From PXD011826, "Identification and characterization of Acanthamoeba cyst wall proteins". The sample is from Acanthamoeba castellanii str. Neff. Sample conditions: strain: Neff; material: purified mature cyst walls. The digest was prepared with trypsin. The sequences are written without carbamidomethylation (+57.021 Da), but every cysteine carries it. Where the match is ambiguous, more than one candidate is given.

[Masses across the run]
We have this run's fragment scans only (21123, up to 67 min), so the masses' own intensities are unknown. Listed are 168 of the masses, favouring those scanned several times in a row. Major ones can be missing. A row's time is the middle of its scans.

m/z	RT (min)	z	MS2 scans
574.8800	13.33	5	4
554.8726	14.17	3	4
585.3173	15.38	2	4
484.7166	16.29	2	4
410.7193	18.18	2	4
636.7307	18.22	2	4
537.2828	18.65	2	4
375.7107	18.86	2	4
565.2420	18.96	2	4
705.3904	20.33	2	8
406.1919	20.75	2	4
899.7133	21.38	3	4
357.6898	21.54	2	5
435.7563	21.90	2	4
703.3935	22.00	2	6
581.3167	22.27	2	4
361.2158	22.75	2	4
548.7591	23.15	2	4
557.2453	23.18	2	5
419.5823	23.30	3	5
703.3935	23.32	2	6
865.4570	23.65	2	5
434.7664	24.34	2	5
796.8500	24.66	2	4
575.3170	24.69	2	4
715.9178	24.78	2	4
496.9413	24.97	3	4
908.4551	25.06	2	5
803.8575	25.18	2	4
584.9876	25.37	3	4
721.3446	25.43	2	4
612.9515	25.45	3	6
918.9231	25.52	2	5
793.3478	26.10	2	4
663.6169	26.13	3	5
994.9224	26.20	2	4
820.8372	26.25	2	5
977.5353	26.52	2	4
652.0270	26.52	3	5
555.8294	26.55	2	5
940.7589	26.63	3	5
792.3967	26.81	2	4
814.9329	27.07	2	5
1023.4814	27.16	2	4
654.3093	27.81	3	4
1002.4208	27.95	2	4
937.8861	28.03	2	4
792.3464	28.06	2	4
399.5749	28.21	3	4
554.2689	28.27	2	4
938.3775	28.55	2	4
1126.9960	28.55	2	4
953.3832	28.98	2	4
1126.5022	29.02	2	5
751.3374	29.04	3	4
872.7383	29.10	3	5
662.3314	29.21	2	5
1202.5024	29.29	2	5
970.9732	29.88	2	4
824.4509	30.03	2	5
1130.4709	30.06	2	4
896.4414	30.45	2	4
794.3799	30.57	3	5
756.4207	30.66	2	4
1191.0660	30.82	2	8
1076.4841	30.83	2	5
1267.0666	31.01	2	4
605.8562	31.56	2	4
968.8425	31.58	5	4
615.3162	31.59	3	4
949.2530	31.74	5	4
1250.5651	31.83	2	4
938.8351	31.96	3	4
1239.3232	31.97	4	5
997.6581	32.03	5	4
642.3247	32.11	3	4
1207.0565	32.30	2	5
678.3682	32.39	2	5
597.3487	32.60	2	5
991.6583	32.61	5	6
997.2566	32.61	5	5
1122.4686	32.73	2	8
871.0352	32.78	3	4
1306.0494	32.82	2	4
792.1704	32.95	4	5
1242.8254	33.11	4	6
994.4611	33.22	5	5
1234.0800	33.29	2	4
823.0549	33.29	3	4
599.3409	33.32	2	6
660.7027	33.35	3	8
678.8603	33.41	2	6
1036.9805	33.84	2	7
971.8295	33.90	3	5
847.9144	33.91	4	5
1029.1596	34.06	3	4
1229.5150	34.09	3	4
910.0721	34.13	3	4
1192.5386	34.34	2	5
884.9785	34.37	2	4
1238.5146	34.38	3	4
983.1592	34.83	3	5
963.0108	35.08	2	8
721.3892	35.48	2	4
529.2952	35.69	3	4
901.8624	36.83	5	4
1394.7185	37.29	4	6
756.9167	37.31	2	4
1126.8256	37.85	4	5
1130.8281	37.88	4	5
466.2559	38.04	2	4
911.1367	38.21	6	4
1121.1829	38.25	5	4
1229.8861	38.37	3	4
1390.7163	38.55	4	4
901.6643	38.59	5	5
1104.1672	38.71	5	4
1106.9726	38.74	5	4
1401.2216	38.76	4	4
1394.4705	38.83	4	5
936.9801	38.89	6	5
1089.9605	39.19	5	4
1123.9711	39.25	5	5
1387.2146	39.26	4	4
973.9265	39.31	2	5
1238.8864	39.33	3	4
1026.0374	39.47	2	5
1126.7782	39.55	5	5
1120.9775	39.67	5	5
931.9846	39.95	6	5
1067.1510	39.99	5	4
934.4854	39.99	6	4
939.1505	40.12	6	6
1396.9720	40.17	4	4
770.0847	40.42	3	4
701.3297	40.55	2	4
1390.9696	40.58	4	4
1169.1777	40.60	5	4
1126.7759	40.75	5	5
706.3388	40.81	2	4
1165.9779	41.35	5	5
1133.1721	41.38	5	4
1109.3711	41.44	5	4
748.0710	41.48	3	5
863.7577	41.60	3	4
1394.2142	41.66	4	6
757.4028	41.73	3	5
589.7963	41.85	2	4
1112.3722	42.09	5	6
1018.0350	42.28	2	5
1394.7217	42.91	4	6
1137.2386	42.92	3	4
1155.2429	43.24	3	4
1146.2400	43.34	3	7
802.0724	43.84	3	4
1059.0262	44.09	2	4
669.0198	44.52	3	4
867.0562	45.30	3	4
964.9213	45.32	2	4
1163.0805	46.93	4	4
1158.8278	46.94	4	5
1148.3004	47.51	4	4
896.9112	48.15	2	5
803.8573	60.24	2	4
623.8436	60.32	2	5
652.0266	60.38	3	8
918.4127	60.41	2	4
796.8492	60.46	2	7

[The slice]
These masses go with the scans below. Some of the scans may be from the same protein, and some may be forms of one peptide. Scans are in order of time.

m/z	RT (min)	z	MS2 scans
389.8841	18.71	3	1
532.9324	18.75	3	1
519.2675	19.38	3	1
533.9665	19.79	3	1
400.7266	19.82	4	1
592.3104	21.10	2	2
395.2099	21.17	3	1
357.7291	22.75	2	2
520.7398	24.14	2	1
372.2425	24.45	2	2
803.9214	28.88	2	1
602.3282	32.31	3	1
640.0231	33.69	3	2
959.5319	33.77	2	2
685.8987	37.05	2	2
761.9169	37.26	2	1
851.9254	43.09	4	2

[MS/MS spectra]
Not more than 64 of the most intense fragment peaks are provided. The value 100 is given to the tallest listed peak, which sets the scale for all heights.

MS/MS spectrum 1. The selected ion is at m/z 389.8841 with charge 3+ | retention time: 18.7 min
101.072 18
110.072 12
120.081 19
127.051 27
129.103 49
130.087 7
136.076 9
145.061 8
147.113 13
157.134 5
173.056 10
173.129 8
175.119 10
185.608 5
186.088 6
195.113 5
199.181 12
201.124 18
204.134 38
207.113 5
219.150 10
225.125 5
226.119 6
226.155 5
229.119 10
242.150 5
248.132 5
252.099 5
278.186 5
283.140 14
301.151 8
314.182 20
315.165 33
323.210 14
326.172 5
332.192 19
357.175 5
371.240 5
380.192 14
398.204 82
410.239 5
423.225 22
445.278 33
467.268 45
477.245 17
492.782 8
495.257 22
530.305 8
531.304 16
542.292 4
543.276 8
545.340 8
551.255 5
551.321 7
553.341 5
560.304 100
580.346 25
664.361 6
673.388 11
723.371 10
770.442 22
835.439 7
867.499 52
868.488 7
Marked peaks: 147.113 is y1 +K | 204.134 is y2 +G | 332.192 is y3 +Q | 445.278 is y4 +L | 560.304 is y5 +D | 673.388 is y6 +L | 770.442 is y7 +P | 867.499 is y8 +P | 173.056 is b2 +GD | 301.151 is b3 +K | 398.204 is b4 +P | 495.257 is b5 +P | 248.132 is b5++ | 723.371 is b7 +LD | 129.103 is y1-H2O | 130.087 is y1-NH3 | 314.182 is y3-H2O | 315.165 is y3-NH3 | 542.292 is y5-H2O | 543.276 is y5-NH3 | 283.140 is b3-H2O | 380.192 is b4-H2O | 477.245 is b5-H2O | 145.061 is a2 | 186.088 is internal-QG | 195.113 is internal-PP | 201.124 is internal-LD-CO | 226.155 is internal-KP | 229.119 is internal-LD | 242.150 is internal-LQ | 323.210 is internal-KPP | 326.172 is internal-PLD | 357.175 is internal-DLQ | 423.225 is internal-PPLD | 101.072 is immonium Q
Best candidate: GDKPPLDLQGK (very high, 99%)
Protein: Phosphoribosyltransferase (ACA1_162000, L8GYJ4)

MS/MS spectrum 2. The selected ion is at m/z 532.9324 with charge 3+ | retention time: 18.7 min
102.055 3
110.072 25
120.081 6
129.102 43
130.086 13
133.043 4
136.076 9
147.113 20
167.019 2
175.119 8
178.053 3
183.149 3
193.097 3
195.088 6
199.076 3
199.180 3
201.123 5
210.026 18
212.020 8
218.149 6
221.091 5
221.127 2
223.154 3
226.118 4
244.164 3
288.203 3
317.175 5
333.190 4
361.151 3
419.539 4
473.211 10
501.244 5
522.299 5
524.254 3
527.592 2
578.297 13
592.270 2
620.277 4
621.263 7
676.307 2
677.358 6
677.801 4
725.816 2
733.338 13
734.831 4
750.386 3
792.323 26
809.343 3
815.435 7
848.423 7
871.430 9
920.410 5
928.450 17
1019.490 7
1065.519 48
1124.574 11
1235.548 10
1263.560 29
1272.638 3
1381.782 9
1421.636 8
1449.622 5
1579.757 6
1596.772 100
Marked peaks: 147.113 is y1 +K | 218.149 is y2 +A | 578.297 is y5 +CSL | 677.358 is y6 +V | 1124.574 is y10 | 473.211 is b4 | 620.277 is b5 +F | 792.323 is b7 +GD | 920.410 is b8 +K | 1019.490 is b9 +V | 129.102 is y1-H2O | 130.086 is y1-NH3 | 201.123 is y2-NH3 | 501.244 is b9-H2O++ | 1596.772 is parent | 361.151 is internal-CSL | 120.081 is immonium F | 133.043 is immonium C(cam)
Best candidate: SNRDFGDKVCSLAK (very high, 99%)
Protein: Cyst specific protein CSP 21, putative (ACA1_075210, L8HFB3)

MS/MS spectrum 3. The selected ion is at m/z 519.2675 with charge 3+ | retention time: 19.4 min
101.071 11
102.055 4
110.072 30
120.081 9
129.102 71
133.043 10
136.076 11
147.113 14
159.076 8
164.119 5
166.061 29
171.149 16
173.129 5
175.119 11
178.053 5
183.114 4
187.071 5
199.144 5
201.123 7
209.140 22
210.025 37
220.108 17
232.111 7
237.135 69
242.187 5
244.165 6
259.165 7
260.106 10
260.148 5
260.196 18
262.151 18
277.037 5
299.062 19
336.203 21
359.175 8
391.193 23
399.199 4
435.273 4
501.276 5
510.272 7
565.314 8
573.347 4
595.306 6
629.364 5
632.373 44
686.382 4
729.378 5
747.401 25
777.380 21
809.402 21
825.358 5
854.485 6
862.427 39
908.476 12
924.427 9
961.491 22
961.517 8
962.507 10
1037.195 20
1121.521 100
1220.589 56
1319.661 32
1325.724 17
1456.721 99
Marked peaks: 175.119 is y1 +R | 262.151 is y2 +S | 391.193 is y3 +E | 260.148 is y4++ +K | 632.373 is y5 +L | 747.401 is y6 +D | 862.427 is y7 +D | 961.491 is y8 +V | 1121.521 is y9 +C | 1220.589 is y10 +V | 1319.661 is y11 +V | 1456.721 is y12 +H | 237.135 is b2 +VH | 336.203 is b3 +V | 435.273 is b4 +V | 595.306 is b5 +C | 809.402 is b7 +VD | 924.427 is b8 +D | 501.276 is y4-H2O | 209.140 is a2 | 171.149 is internal-VV-CO | 199.144 is internal-VV | 232.111 is internal-VC-CO | 242.187 is internal-LK | 260.106 is internal-VC | 359.175 is internal-VVC | 102.055 is immonium E | 110.072 is immonium H | 133.043 is immonium C(cam)
Best candidate: VHVVCVDDLKESR (very high, 99%)
Protein: Cyst specific protein CSP 21, putative (ACA1_075210, L8HFB3)

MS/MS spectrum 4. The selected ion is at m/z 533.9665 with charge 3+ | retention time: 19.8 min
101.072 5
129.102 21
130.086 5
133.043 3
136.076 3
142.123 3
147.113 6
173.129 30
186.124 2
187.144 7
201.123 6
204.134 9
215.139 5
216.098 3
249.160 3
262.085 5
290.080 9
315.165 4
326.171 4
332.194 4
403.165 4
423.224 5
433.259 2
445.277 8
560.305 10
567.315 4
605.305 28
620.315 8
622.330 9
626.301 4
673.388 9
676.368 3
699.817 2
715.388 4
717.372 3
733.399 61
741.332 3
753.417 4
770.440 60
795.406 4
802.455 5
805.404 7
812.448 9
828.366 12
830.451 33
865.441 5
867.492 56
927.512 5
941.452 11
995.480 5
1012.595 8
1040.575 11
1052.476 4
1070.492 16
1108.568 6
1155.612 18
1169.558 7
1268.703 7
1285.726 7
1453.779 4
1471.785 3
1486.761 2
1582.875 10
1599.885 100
Compared with scan 1, this peptide measures about 432.25 Da heavier. Shared peaks include scan 1's y1, y2, y3, y4, y5, y6, y7 and y8. Shifted by that mass: scan 1's b2 to 605.305 (b5 here), b3 to 733.399 (b6 here), b4 to 830.451 (b7 here), b5 to 927.512 (b8 here), b7 to 1155.612 (b10 here).
Marked peaks: 147.113 is y1 +K | 204.134 is y2 +G | 332.194 is y3 +Q | 445.277 is y4 +L | 560.305 is y5 +D | 673.388 is y6 +L | 770.440 is y7 +P | 867.492 is y8 +P | 433.259 is b3 +LYR | 605.305 is b5 +GD | 733.399 is b6 +K | 830.451 is b7 +P | 927.512 is b8 +P | 1155.612 is b10 +LD | 1268.703 is b11 +L | 1453.779 is b13 +QG | 129.102 is y1-H2O | 130.086 is y1-NH3 | 186.124 is y2-H2O | 315.165 is y3-NH3 | 753.417 is y7-NH3 | 715.388 is b6-H2O | 812.448 is b7-H2O | 249.160 is a2 | 802.455 is a7 | 1599.885 is parent | 326.171 is internal-PLD | 423.224 is internal-PPLD | 567.315 is internal-PLDLQ | 101.072 is immonium Q | 136.076 is immonium Y
Best candidate: LYRGDKPPLDLQGK (very high, 99%)
Protein: Phosphoribosyltransferase (ACA1_162000, L8GYJ4)

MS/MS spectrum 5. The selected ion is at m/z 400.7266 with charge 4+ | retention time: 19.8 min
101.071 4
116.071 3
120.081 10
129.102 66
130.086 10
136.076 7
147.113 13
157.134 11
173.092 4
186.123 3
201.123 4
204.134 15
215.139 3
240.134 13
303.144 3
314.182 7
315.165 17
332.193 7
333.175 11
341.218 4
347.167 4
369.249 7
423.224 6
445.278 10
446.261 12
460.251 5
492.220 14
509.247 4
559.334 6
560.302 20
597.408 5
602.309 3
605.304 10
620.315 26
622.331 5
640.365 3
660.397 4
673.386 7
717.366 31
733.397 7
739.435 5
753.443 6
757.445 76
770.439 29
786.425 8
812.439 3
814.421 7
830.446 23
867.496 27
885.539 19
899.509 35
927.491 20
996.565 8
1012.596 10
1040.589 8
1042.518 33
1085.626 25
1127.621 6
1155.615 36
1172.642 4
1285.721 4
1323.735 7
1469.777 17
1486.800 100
The same neutral mass as scan 4, at another charge and at about the same time. Shared peaks include scan 4's y1, y2, y3, y4, y5, y6, y7 and y8.
Marked peaks: 147.113 is y1 +K | 204.134 is y2 +G | 332.193 is y3 +Q | 445.278 is y4 +L | 560.302 is y5 +D | 673.386 is y6 +L | 770.439 is y7 +P | 867.496 is y8 +P | 1323.735 is y12 | 1486.800 is y13 +Y | 605.304 is b5 | 733.397 is b6 +K | 830.446 is b7 +P | 1040.589 is b9 +PL | 1155.615 is b10 +D | 129.102 is y1-H2O | 130.086 is y1-NH3 | 186.123 is y2-H2O | 314.182 is y3-H2O | 315.165 is y3-NH3 | 1469.777 is y13-NH3 | 812.439 is b7-H2O | 1012.596 is a9 | 1127.621 is a10 | 423.224 is internal-PPLD | 492.220 is internal-YRGD | 101.071 is immonium Q | 136.076 is immonium Y
Best candidate: LYRGDKPPLDLQGK (very high, 99%)
Protein: Phosphoribosyltransferase (ACA1_162000, L8GYJ4)
Looks chimeric with: LAEKPTLLGEK, 3+, precursor 400.24. Ions: 333.175 is y3 | 446.261 is y4 | 640.365 is b6 | 757.445 is y7 | 885.539 is y8 | 1085.626 is y10

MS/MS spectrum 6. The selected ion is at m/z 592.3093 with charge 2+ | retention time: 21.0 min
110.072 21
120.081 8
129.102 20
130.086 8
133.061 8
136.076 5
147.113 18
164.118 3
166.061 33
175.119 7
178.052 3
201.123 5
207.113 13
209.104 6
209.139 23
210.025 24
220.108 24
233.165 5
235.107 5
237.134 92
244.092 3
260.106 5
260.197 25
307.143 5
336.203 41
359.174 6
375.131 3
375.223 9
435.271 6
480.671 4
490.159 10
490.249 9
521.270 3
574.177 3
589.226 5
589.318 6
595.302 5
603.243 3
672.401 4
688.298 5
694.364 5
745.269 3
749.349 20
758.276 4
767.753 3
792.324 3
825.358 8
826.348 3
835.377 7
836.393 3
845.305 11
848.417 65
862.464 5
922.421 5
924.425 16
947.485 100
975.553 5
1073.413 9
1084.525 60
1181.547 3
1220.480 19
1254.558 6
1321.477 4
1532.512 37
Compared with scan 3, the neutral mass is about 372.18 Da lighter. Shared peaks include that scan's b2, b3, b4, b5 and b8. Moved by the same mass: scan 3's y5 to 260.197 (y2 here), y6 to 375.223 (y3 here), y7 to 490.249 (y4 here), y8 to 589.318 (y5 here), y9 to 749.349 (y6 here).
Marked peaks: 147.113 is y1 +K | 260.197 is y2 +L | 375.223 is y3 +D | 490.249 is y4 +D | 589.318 is y5 +V | 749.349 is y6 +C | 848.417 is y7 +V | 947.485 is y8 +V | 237.134 is b2 +VH | 336.203 is b3 +V | 435.271 is b4 +V | 595.302 is b5 +C | 694.364 is b6 +V | 924.425 is b8 +DD | 129.102 is y1-H2O | 130.086 is y1-NH3 | 209.139 is a2 | 260.106 is internal-VC | 359.174 is internal-VVC | 375.131 is internal-CVD | 490.159 is internal-CVDD | 110.072 is immonium H
Best candidate: VHVVCVDDLK (very high, 99%)
Protein: Cyst specific protein CSP 21, putative (ACA1_075210, L8HFB3)

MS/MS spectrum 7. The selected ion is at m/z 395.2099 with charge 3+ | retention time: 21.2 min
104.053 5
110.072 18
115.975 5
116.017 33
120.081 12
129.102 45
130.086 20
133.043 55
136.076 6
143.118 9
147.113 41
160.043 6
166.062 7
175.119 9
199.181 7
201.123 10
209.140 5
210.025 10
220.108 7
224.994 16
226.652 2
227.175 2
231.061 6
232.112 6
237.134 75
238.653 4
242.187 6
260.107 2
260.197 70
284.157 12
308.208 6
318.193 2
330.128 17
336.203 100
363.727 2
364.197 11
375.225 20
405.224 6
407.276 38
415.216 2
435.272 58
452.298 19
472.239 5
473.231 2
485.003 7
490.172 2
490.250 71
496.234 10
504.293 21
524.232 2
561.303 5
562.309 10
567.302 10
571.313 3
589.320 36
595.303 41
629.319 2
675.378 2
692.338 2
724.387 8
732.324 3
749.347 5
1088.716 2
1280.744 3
Same neutral mass as scan 6, at another charge and at about the same time. The peaks in common include scan 6's b4, b5, y1, y2, y3, y4, y5 and y6.
Marked peaks: 147.113 is y1 +K | 260.197 is y2 +L | 375.225 is y3 +D | 490.250 is y4 +D | 589.320 is y5 +V | 749.347 is y6 +C | 237.134 is b2 +VH | 336.203 is b3 +V | 435.272 is b4 +V | 595.303 is b5 +C | 129.102 is y1-H2O | 130.086 is y1-NH3 | 242.187 is y2-H2O | 472.239 is y4-H2O | 571.313 is y5-H2O | 732.324 is y6-NH3 | 318.193 is b3-H2O | 209.140 is a2 | 308.208 is a3 | 407.276 is a4 | 231.061 is internal-DD | 232.112 is internal-VC-CO | 260.107 is internal-VC | 330.128 is internal-VDD | 496.234 is internal-HVVC | 110.072 is immonium H | 133.043 is immonium C(cam)
Best candidate: VHVVCVDDLK (very high, 99%)
Protein: Cyst specific protein CSP 21, putative (ACA1_075210, L8HFB3)

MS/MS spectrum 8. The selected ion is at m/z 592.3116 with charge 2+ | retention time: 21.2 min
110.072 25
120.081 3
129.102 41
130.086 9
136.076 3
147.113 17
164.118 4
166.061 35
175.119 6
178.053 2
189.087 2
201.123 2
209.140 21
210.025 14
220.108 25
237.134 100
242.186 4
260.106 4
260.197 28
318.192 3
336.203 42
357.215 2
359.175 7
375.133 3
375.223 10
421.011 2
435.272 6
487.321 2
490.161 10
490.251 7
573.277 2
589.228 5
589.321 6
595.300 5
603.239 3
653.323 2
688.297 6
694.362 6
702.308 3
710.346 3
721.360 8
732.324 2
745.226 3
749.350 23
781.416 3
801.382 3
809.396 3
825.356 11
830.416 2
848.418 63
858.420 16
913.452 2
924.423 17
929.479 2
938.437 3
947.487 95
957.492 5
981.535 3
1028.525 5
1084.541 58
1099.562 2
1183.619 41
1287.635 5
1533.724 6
Same neutral mass as scan 7, at another charge and at about the same time. Shared peaks include scan 7's b4, b5, y1, y2, y3, y4, y5 and y6.
Marked peaks: 147.113 is y1 +K | 260.197 is y2 +L | 375.223 is y3 +D | 490.251 is y4 +D | 589.321 is y5 +V | 749.350 is y6 +C | 848.418 is y7 +V | 947.487 is y8 +V | 1084.541 is y9 +H | 237.134 is b2 +VH | 336.203 is b3 +V | 435.272 is b4 +V | 595.300 is b5 +C | 809.396 is b7 +VD | 924.423 is b8 +D | 129.102 is y1-H2O | 130.086 is y1-NH3 | 242.186 is y2-H2O | 357.215 is y3-H2O | 732.324 is y6-NH3 | 929.479 is y8-H2O | 318.192 is b3-H2O | 209.140 is a2 | 1183.619 is parent | 260.106 is internal-VC | 359.175 is internal-VVC | 375.133 is internal-CVD | 490.161 is internal-CVDD | 110.072 is immonium H
Best candidate: VHVVCVDDLK (very high, 99%)
Protein: Cyst specific protein CSP 21, putative (ACA1_075210, L8HFB3)

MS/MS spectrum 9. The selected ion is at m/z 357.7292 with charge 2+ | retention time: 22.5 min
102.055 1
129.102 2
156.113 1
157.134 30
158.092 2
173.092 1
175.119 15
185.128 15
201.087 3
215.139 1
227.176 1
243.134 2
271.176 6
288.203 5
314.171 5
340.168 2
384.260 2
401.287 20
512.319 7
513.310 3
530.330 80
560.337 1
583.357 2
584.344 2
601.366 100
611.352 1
Marked peaks: 530.330 is y5 | 601.366 is y6 +A | 185.128 is b2 +LA | 129.102 is y1-H2O | 271.176 is y3-H2O | 513.310 is y5-NH3 | 584.344 is y6-NH3 | 157.134 is a2
Best candidate: LALQAAK (low, 45%)
Protein: non-specific serine/threonine protein kinase (ACA1_088990, L8GUQ7), if the peptide is right

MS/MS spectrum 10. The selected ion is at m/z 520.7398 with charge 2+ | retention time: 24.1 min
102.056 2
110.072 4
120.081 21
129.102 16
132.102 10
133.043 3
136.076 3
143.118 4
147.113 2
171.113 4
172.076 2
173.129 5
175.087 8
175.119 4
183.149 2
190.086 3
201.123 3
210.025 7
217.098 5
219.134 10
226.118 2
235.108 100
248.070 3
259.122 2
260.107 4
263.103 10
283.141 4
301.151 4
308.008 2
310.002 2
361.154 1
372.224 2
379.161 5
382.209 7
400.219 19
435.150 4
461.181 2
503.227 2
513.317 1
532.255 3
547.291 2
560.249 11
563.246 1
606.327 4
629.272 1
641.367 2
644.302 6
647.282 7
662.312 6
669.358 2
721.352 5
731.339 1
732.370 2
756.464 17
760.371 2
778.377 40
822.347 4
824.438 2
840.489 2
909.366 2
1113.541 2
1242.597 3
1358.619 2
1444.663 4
Marked peaks: 132.102 is y1 +L | 219.134 is y2 +S | 379.161 is y3 +C | 606.327 is y5 +KV | 721.352 is y6 +D | 778.377 is y7 +G | 263.103 is b2 +DF | 435.150 is b4 +GD | 563.246 is b5 +K | 662.312 is b6 +V | 822.347 is b7 +C | 201.123 is y2-H2O | 361.154 is y3-H2O | 760.371 is y7-H2O | 644.302 is b6-H2O | 235.108 is a2 | 248.070 is internal-CS | 260.107 is internal-VC | 301.151 is internal-GDK | 400.219 is internal-GDKV | 503.227 is internal-DKVC | 120.081 is immonium F | 133.043 is immonium C(cam)
Best candidate: DFGDKVCSL (very high, 99%)
Protein: Cyst specific protein CSP 21, putative (ACA1_075210, L8HFB3)

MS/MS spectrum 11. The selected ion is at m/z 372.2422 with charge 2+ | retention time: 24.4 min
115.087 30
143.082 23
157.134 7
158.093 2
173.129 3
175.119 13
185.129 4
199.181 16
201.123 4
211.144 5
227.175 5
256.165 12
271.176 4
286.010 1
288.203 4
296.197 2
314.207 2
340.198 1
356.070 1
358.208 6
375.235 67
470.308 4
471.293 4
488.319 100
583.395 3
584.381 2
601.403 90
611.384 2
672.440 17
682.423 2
Marked peaks: 175.119 is y1 +R | 288.203 is y2 +I | 375.235 is y3 +S | 488.319 is y4 +L | 601.403 is y5 +L | 672.440 is y6 +A | 143.082 is b2 +AA | 256.165 is b3 +L | 158.093 is y1-NH3 | 271.176 is y2-NH3 | 358.208 is y3-NH3 | 470.308 is y4-H2O | 471.293 is y4-NH3 | 583.395 is y5-H2O | 584.381 is y5-NH3 | 115.087 is a2 | 157.134 is internal-AL-CO | 173.129 is internal-LS-CO | 185.129 is internal-AL | 199.181 is internal-LL-CO | 201.123 is internal-LS | 227.175 is internal-LL | 296.197 is internal-LLS-H2O | 314.207 is internal-LLS
Best candidate: AALLSIR (very high, 98%)
Protein: Phosphoribosyltransferase (ACA1_162000, L8GYJ4)

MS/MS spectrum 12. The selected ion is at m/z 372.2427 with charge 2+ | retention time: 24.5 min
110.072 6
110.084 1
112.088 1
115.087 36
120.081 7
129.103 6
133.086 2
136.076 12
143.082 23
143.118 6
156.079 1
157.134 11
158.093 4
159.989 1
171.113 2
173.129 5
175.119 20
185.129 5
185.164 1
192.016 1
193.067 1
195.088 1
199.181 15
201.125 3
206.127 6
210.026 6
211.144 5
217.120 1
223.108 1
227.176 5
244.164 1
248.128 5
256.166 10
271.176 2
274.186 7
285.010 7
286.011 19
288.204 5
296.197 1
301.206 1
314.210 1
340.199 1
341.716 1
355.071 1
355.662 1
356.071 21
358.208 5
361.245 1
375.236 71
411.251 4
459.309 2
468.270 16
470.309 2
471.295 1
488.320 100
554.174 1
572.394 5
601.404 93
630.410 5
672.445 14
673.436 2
Same precursor as scan 11 and at about the same time. The peaks in common include that scan's b2, b3, y1, y2, y3, y4, y5 and y6.
Marked peaks: 175.119 is y1 +R | 288.204 is y2 +I | 375.236 is y3 +S | 488.320 is y4 +L | 601.404 is y5 +L | 301.206 is y5++ | 672.445 is y6 +A | 143.082 is b2 +AA | 256.166 is b3 +L | 158.093 is y1-NH3 | 271.176 is y2-NH3 | 358.208 is y3-NH3 | 470.309 is y4-H2O | 471.295 is y4-NH3 | 115.087 is a2 | 157.134 is internal-AL-CO | 173.129 is internal-LS-CO | 185.129 is internal-AL | 199.181 is internal-LL-CO | 201.125 is internal-LS | 227.176 is internal-LL | 296.197 is internal-LLS-H2O | 314.210 is internal-LLS | 112.088 is immonium R-NH3
Best candidate: AALLSIR (very high, 98%)
Protein: Phosphoribosyltransferase (ACA1_162000, L8GYJ4)

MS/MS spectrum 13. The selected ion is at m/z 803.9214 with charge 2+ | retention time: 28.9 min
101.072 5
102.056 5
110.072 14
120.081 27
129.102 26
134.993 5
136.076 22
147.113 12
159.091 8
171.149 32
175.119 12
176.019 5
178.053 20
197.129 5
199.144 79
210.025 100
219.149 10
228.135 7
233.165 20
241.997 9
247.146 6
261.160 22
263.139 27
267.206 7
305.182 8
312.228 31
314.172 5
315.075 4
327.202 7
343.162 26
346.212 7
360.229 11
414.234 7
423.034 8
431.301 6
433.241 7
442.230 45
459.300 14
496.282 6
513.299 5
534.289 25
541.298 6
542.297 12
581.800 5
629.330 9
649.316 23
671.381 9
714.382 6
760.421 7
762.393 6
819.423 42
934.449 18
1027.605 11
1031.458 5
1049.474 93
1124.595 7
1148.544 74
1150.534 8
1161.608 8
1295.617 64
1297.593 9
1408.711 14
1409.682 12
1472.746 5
Marked peaks: 147.113 is y1 +K | 305.182 is y3 +SA | 433.241 is y5 +GA | 534.289 is y6 +T | 649.316 is y7 +D | 762.393 is y8 +I | 819.423 is y9 +G | 934.449 is y10 +D | 1049.474 is y11 +D | 1148.544 is y12 +V | 1295.617 is y13 +F | 199.144 is b2 +VV | 312.228 is b3 +I | 459.300 is b4 +F | 129.102 is y1-H2O | 1031.458 is y11-H2O | 171.149 is a2 | 431.301 is a4 | 219.149 is internal-FV-CO | 233.165 is internal-IF-CO | 247.146 is internal-FV | 261.160 is internal-IF | 360.229 is internal-VIF | 120.081 is immonium F
Best candidate: VVIFVDDGIDTGASAK (very high, 99%)
Protein: Phosphoribosyltransferase (ACA1_162000, L8GYJ4)

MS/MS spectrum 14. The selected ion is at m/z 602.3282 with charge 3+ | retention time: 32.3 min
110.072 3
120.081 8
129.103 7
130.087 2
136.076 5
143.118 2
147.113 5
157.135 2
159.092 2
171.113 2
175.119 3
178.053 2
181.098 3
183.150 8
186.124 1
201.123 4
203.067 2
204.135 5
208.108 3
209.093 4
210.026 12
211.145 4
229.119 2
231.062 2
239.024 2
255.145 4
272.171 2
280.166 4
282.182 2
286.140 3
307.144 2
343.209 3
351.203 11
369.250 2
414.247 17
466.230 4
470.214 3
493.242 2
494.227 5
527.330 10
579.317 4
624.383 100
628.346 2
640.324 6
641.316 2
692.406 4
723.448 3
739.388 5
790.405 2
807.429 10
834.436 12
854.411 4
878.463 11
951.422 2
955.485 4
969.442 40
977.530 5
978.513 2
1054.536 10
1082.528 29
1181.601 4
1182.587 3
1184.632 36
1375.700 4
Marked peaks: 175.119 is y1 +R | 272.171 is y2 +P | 343.209 is y3 +A | 414.247 is y4 +A | 527.330 is y5 +L | 624.383 is y6 +P | 723.448 is y7 +V | 470.214 is b4 | 640.324 is b6 +GL | 739.388 is b7 +V | 854.411 is b8 +D | 969.442 is b9 +D | 1082.528 is b10 +I | 1181.601 is b11 +V | 255.145 is y2-NH3 | 1054.536 is a10 | 143.118 is internal-GL-CO | 171.113 is internal-GL | 183.150 is internal-PL-CO | 201.123 is internal-DI-CO | 203.067 is internal-DD-CO | 211.145 is internal-PL | 229.119 is internal-DI | 231.062 is internal-DD | 282.182 is internal-PLA | 110.072 is immonium H | 120.081 is immonium F
Best candidate: GQFHGLVDDIVPLAAPR (very high, 99%)
Protein: Phosphoribosyltransferase (ACA1_162000, L8GYJ4)

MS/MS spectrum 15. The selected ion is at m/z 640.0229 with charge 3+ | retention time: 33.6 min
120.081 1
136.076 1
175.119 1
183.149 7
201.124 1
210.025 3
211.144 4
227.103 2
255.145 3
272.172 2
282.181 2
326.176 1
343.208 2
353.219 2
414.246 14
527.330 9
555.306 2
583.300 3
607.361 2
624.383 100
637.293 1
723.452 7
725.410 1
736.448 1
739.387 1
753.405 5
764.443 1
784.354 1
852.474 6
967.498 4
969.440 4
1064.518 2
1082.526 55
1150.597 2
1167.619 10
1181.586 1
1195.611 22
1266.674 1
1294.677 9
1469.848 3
Compared with scan 14, the neutral mass is about 113.08 Da heavier. Recurring here: scan 14's y1, y2, y3, y4, y5, y6 and y7. Shifted by that mass: that scan's b4 to 583.300 (b5 here), b6 to 753.405 (b7 here), b7 to 852.474 (b8 here), b8 to 967.498 (b9 here), b9 to 1082.526 (b10 here).
Marked peaks: 175.119 is y1 +R | 272.172 is y2 +P | 343.208 is y3 +A | 414.246 is y4 +A | 527.330 is y5 +L | 624.383 is y6 +P | 723.452 is y7 +V | 583.300 is b5 | 753.405 is b7 +GL | 852.474 is b8 +V | 967.498 is b9 +D | 1082.526 is b10 +D | 1195.611 is b11 +I | 1294.677 is b12 +V | 255.145 is y2-NH3 | 607.361 is y6-NH3 | 1064.518 is b10-H2O | 555.306 is a5 | 725.410 is a7 | 1167.619 is a11 | 183.149 is internal-PL-CO | 211.144 is internal-PL | 282.181 is internal-PLA | 353.219 is internal-PLAA | 120.081 is immonium F
Best candidate: IGQFHGLVDDIVPLAAPR (very high, 99%)
Protein: Phosphoribosyltransferase (ACA1_162000, L8GYJ4)

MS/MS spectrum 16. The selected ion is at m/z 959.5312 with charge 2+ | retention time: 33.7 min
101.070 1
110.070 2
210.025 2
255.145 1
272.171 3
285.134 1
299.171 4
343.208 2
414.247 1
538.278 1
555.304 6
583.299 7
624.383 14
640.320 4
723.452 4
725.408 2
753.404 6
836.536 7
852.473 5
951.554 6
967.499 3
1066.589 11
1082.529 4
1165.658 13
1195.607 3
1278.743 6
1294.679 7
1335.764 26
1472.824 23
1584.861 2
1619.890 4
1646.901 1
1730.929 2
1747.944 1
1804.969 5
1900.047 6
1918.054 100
The same neutral mass as scan 15, in a different charge state and at about the same time. The peaks in common include that scan's b10, b11, b12, y2, y3, y4, y6 and y7.
Marked peaks: 272.171 is y2 +PR | 343.208 is y3 +A | 414.247 is y4 +A | 624.383 is y6 +PL | 723.452 is y7 +V | 836.536 is y8 +I | 951.554 is y9 +D | 1066.589 is y10 +D | 1165.658 is y11 +V | 1278.743 is y12 +L | 1335.764 is y13 +G | 1472.824 is y14 +H | 1619.890 is y15 +F | 1747.944 is y16 +Q | 1804.969 is y17 +G | 299.171 is b3 +IGQ | 583.299 is b5 +FH | 640.320 is b6 +G | 753.404 is b7 +L | 852.473 is b8 +V | 967.499 is b9 +D | 1082.529 is b10 +D | 1195.607 is b11 +I | 1294.679 is b12 +V | 1646.901 is b16 | 255.145 is y2-NH3 | 1730.929 is y16-NH3 | 555.304 is a5 | 725.408 is a7 | 1918.054 is parent | 285.134 is internal-FH | 101.070 is immonium Q | 110.070 is immonium H
Best candidate: IGQFHGLVDDIVPLAAPR (very high, 99%)
Protein: Phosphoribosyltransferase (ACA1_162000, L8GYJ4)

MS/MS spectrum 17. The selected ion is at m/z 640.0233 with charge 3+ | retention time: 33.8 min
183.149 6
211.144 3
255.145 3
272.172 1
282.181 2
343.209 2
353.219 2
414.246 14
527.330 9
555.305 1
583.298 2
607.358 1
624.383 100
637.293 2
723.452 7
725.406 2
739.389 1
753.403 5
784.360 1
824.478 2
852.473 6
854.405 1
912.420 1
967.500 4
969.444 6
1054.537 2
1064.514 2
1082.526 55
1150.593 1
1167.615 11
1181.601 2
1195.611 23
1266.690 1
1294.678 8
Same neutral mass as scan 16, at another charge and at about the same time. Shared peaks include that scan's b10, b11, b12, y2, y3, y4, y6 and y7.
Marked peaks: 272.172 is y2 +PR | 343.209 is y3 +A | 414.246 is y4 +A | 527.330 is y5 +L | 624.383 is y6 +P | 723.452 is y7 +V | 583.298 is b5 | 753.403 is b7 +GL | 852.473 is b8 +V | 967.500 is b9 +D | 1082.526 is b10 +D | 1195.611 is b11 +I | 1294.678 is b12 +V | 255.145 is y2-NH3 | 607.358 is y6-NH3 | 1064.514 is b10-H2O | 555.305 is a5 | 725.406 is a7 | 824.478 is a8 | 1054.537 is a10 | 1167.615 is a11 | 1266.690 is a12 | 183.149 is internal-PL-CO | 211.144 is internal-PL | 282.181 is internal-PLA | 353.219 is internal-PLAA
Best candidate: IGQFHGLVDDIVPLAAPR (very high, 99%)
Protein: Phosphoribosyltransferase (ACA1_162000, L8GYJ4)

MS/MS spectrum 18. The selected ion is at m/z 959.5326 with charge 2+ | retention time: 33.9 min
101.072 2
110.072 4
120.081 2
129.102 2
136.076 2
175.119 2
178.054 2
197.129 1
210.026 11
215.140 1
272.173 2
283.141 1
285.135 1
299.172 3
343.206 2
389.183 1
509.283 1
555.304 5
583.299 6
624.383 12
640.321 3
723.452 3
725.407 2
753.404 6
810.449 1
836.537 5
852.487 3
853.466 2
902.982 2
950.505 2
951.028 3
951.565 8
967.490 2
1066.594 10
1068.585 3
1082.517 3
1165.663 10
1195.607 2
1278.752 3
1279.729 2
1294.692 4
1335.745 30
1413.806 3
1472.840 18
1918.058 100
Same neutral mass as scan 17, at another charge and at about the same time. Shared peaks include scan 17's b9, b10, b11, b12, y2, y3, y6 and y7.
Marked peaks: 175.119 is y1 +R | 272.173 is y2 +P | 343.206 is y3 +A | 624.383 is y6 +PLA | 723.452 is y7 +V | 836.537 is y8 +I | 951.565 is y9 +D | 1066.594 is y10 +D | 1165.663 is y11 +V | 1278.752 is y12 +L | 1335.745 is y13 +G | 1472.840 is y14 +H | 810.449 is y15++ +F | 902.982 is y17++ +GQ | 299.172 is b3 +IGQ | 583.299 is b5 +FH | 640.321 is b6 +G | 753.404 is b7 +L | 852.487 is b8 +V | 967.490 is b9 +D | 1082.517 is b10 +D | 1195.607 is b11 +I | 1294.692 is b12 +V | 555.304 is a5 | 725.407 is a7 | 951.028 is parent-NH3++ | 1918.058 is parent | 197.129 is internal-VP | 285.135 is internal-FH | 101.072 is immonium Q | 110.072 is immonium H | 120.081 is immonium F
Best candidate: IGQFHGLVDDIVPLAAPR (very high, 99%)
Protein: Phosphoribosyltransferase (ACA1_162000, L8GYJ4)

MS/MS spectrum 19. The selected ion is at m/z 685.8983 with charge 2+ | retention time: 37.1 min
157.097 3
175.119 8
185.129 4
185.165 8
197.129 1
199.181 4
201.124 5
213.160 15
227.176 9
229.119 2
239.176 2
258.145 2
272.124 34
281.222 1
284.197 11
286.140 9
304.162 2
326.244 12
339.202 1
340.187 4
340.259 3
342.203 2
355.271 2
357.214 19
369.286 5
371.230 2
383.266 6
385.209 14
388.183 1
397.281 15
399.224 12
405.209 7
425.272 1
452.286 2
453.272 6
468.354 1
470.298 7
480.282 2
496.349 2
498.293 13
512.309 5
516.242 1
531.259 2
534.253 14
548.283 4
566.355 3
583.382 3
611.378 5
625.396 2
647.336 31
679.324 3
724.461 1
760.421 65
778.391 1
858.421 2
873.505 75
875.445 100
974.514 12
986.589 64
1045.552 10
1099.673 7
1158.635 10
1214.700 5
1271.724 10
Marked peaks: nothing assigned
Best candidate: not identified

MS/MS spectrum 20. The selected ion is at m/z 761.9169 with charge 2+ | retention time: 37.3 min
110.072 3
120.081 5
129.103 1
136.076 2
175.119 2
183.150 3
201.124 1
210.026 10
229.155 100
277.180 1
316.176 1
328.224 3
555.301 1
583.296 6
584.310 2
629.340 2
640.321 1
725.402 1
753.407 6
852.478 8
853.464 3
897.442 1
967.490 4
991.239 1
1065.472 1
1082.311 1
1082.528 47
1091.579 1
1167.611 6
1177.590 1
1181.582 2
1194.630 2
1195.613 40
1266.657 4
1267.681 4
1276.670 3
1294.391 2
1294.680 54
Against scan 15, this peptide measures about 395.23 Da lighter. Recurring here: that scan's b5, b7, b8, b10, b11 and b12. Shifted by that mass: that scan's y6 to 229.155 (y2 here), y7 to 328.224 (y3 here).
Marked peaks: 229.155 is y2 +PL | 328.224 is y3 +V | 583.296 is b5 | 640.321 is b6 +G | 753.407 is b7 +L | 852.478 is b8 +V | 1082.528 is b10 +DD | 1195.613 is b11 +I | 1294.680 is b12 +V | 1276.670 is b12-H2O | 555.301 is a5 | 1167.611 is a11 | 110.072 is immonium H | 120.081 is immonium F
Best candidate: IGQFHGLVDDIVPL (very high, 99%)
Protein: Phosphoribosyltransferase (ACA1_162000, L8GYJ4)

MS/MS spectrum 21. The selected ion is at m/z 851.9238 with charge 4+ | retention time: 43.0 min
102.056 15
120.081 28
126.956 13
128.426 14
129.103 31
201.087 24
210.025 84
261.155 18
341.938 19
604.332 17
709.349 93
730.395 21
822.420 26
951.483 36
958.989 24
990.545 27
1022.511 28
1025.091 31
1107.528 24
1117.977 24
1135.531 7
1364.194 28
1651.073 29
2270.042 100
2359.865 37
Marked peaks: 261.155 is y2 +NK | 709.349 is y6 | 822.420 is y7 +I | 951.483 is y8 +E | 1022.511 is y9 +A | 2270.042 is b21 | 1135.531 is b21++ | 129.103 is y1-H2O | 201.087 is internal-AE | 102.056 is immonium E | 120.081 is immonium F
Best candidate: AKADEEQQAEIAELSEAAQKELAEITEAFNK (low, 60%)
Protein: Nucleosome assembly protein (NAP), putative (ACA1_057180, L8GYE2), if the peptide is right

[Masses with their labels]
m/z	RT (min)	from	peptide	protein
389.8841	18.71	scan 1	GDKPPLDLQGK	Phosphoribosyltransferase (L8GYJ4)
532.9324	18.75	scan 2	SNRDFGDKVCSLAK	Cyst specific protein CSP 21, putative (L8HFB3)
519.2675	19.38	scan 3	VHVVCVDDLKESR	Cyst specific protein CSP 21, putative (L8HFB3)
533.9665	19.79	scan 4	LYRGDKPPLDLQGK	Phosphoribosyltransferase (L8GYJ4)
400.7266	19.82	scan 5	LYRGDKPPLDLQGK	Phosphoribosyltransferase (L8GYJ4)
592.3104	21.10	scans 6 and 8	VHVVCVDDLK	Cyst specific protein CSP 21, putative (L8HFB3)
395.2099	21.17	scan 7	VHVVCVDDLK	Cyst specific protein CSP 21, putative (L8HFB3)
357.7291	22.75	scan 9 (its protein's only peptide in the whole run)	LALQAAK (only a guess)	non-specific serine/threonine protein kinase (L8GUQ7), if the peptide is right (rests on one peptide)
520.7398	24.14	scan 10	DFGDKVCSL	Cyst specific protein CSP 21, putative (L8HFB3)
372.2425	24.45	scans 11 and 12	AALLSIR	Phosphoribosyltransferase (L8GYJ4)
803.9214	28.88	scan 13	VVIFVDDGIDTGASAK	Phosphoribosyltransferase (L8GYJ4)
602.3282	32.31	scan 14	GQFHGLVDDIVPLAAPR	Phosphoribosyltransferase (L8GYJ4)
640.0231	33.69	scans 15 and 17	IGQFHGLVDDIVPLAAPR	Phosphoribosyltransferase (L8GYJ4)
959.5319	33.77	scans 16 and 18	IGQFHGLVDDIVPLAAPR	Phosphoribosyltransferase (L8GYJ4)
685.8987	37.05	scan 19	unlabelled	-
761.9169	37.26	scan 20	IGQFHGLVDDIVPL	Phosphoribosyltransferase (L8GYJ4)
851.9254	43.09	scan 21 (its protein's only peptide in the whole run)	AKADEEQQAEIAELSEAAQKELAEITEAFNK (uncertain)	Nucleosome assembly protein (NAP), putative (L8GYE2), if the peptide is right (rests on one peptide)

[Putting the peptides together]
- Scans 1, 4, 5, 11, 12, 13, 14, 15, 16, 17, 18 and 20: 7 peptides of Phosphoribosyltransferase (ACA1_162000, L8GYJ4). These scans cover residues 59-95 and 123-140 of its 184 residues.
- Scans 2, 3, 6, 7, 8 and 10: 4 peptides of Cyst specific protein CSP 21, putative (ACA1_075210, L8HFB3). These scans cover residues 46-58 and 88-101 of its 168 residues.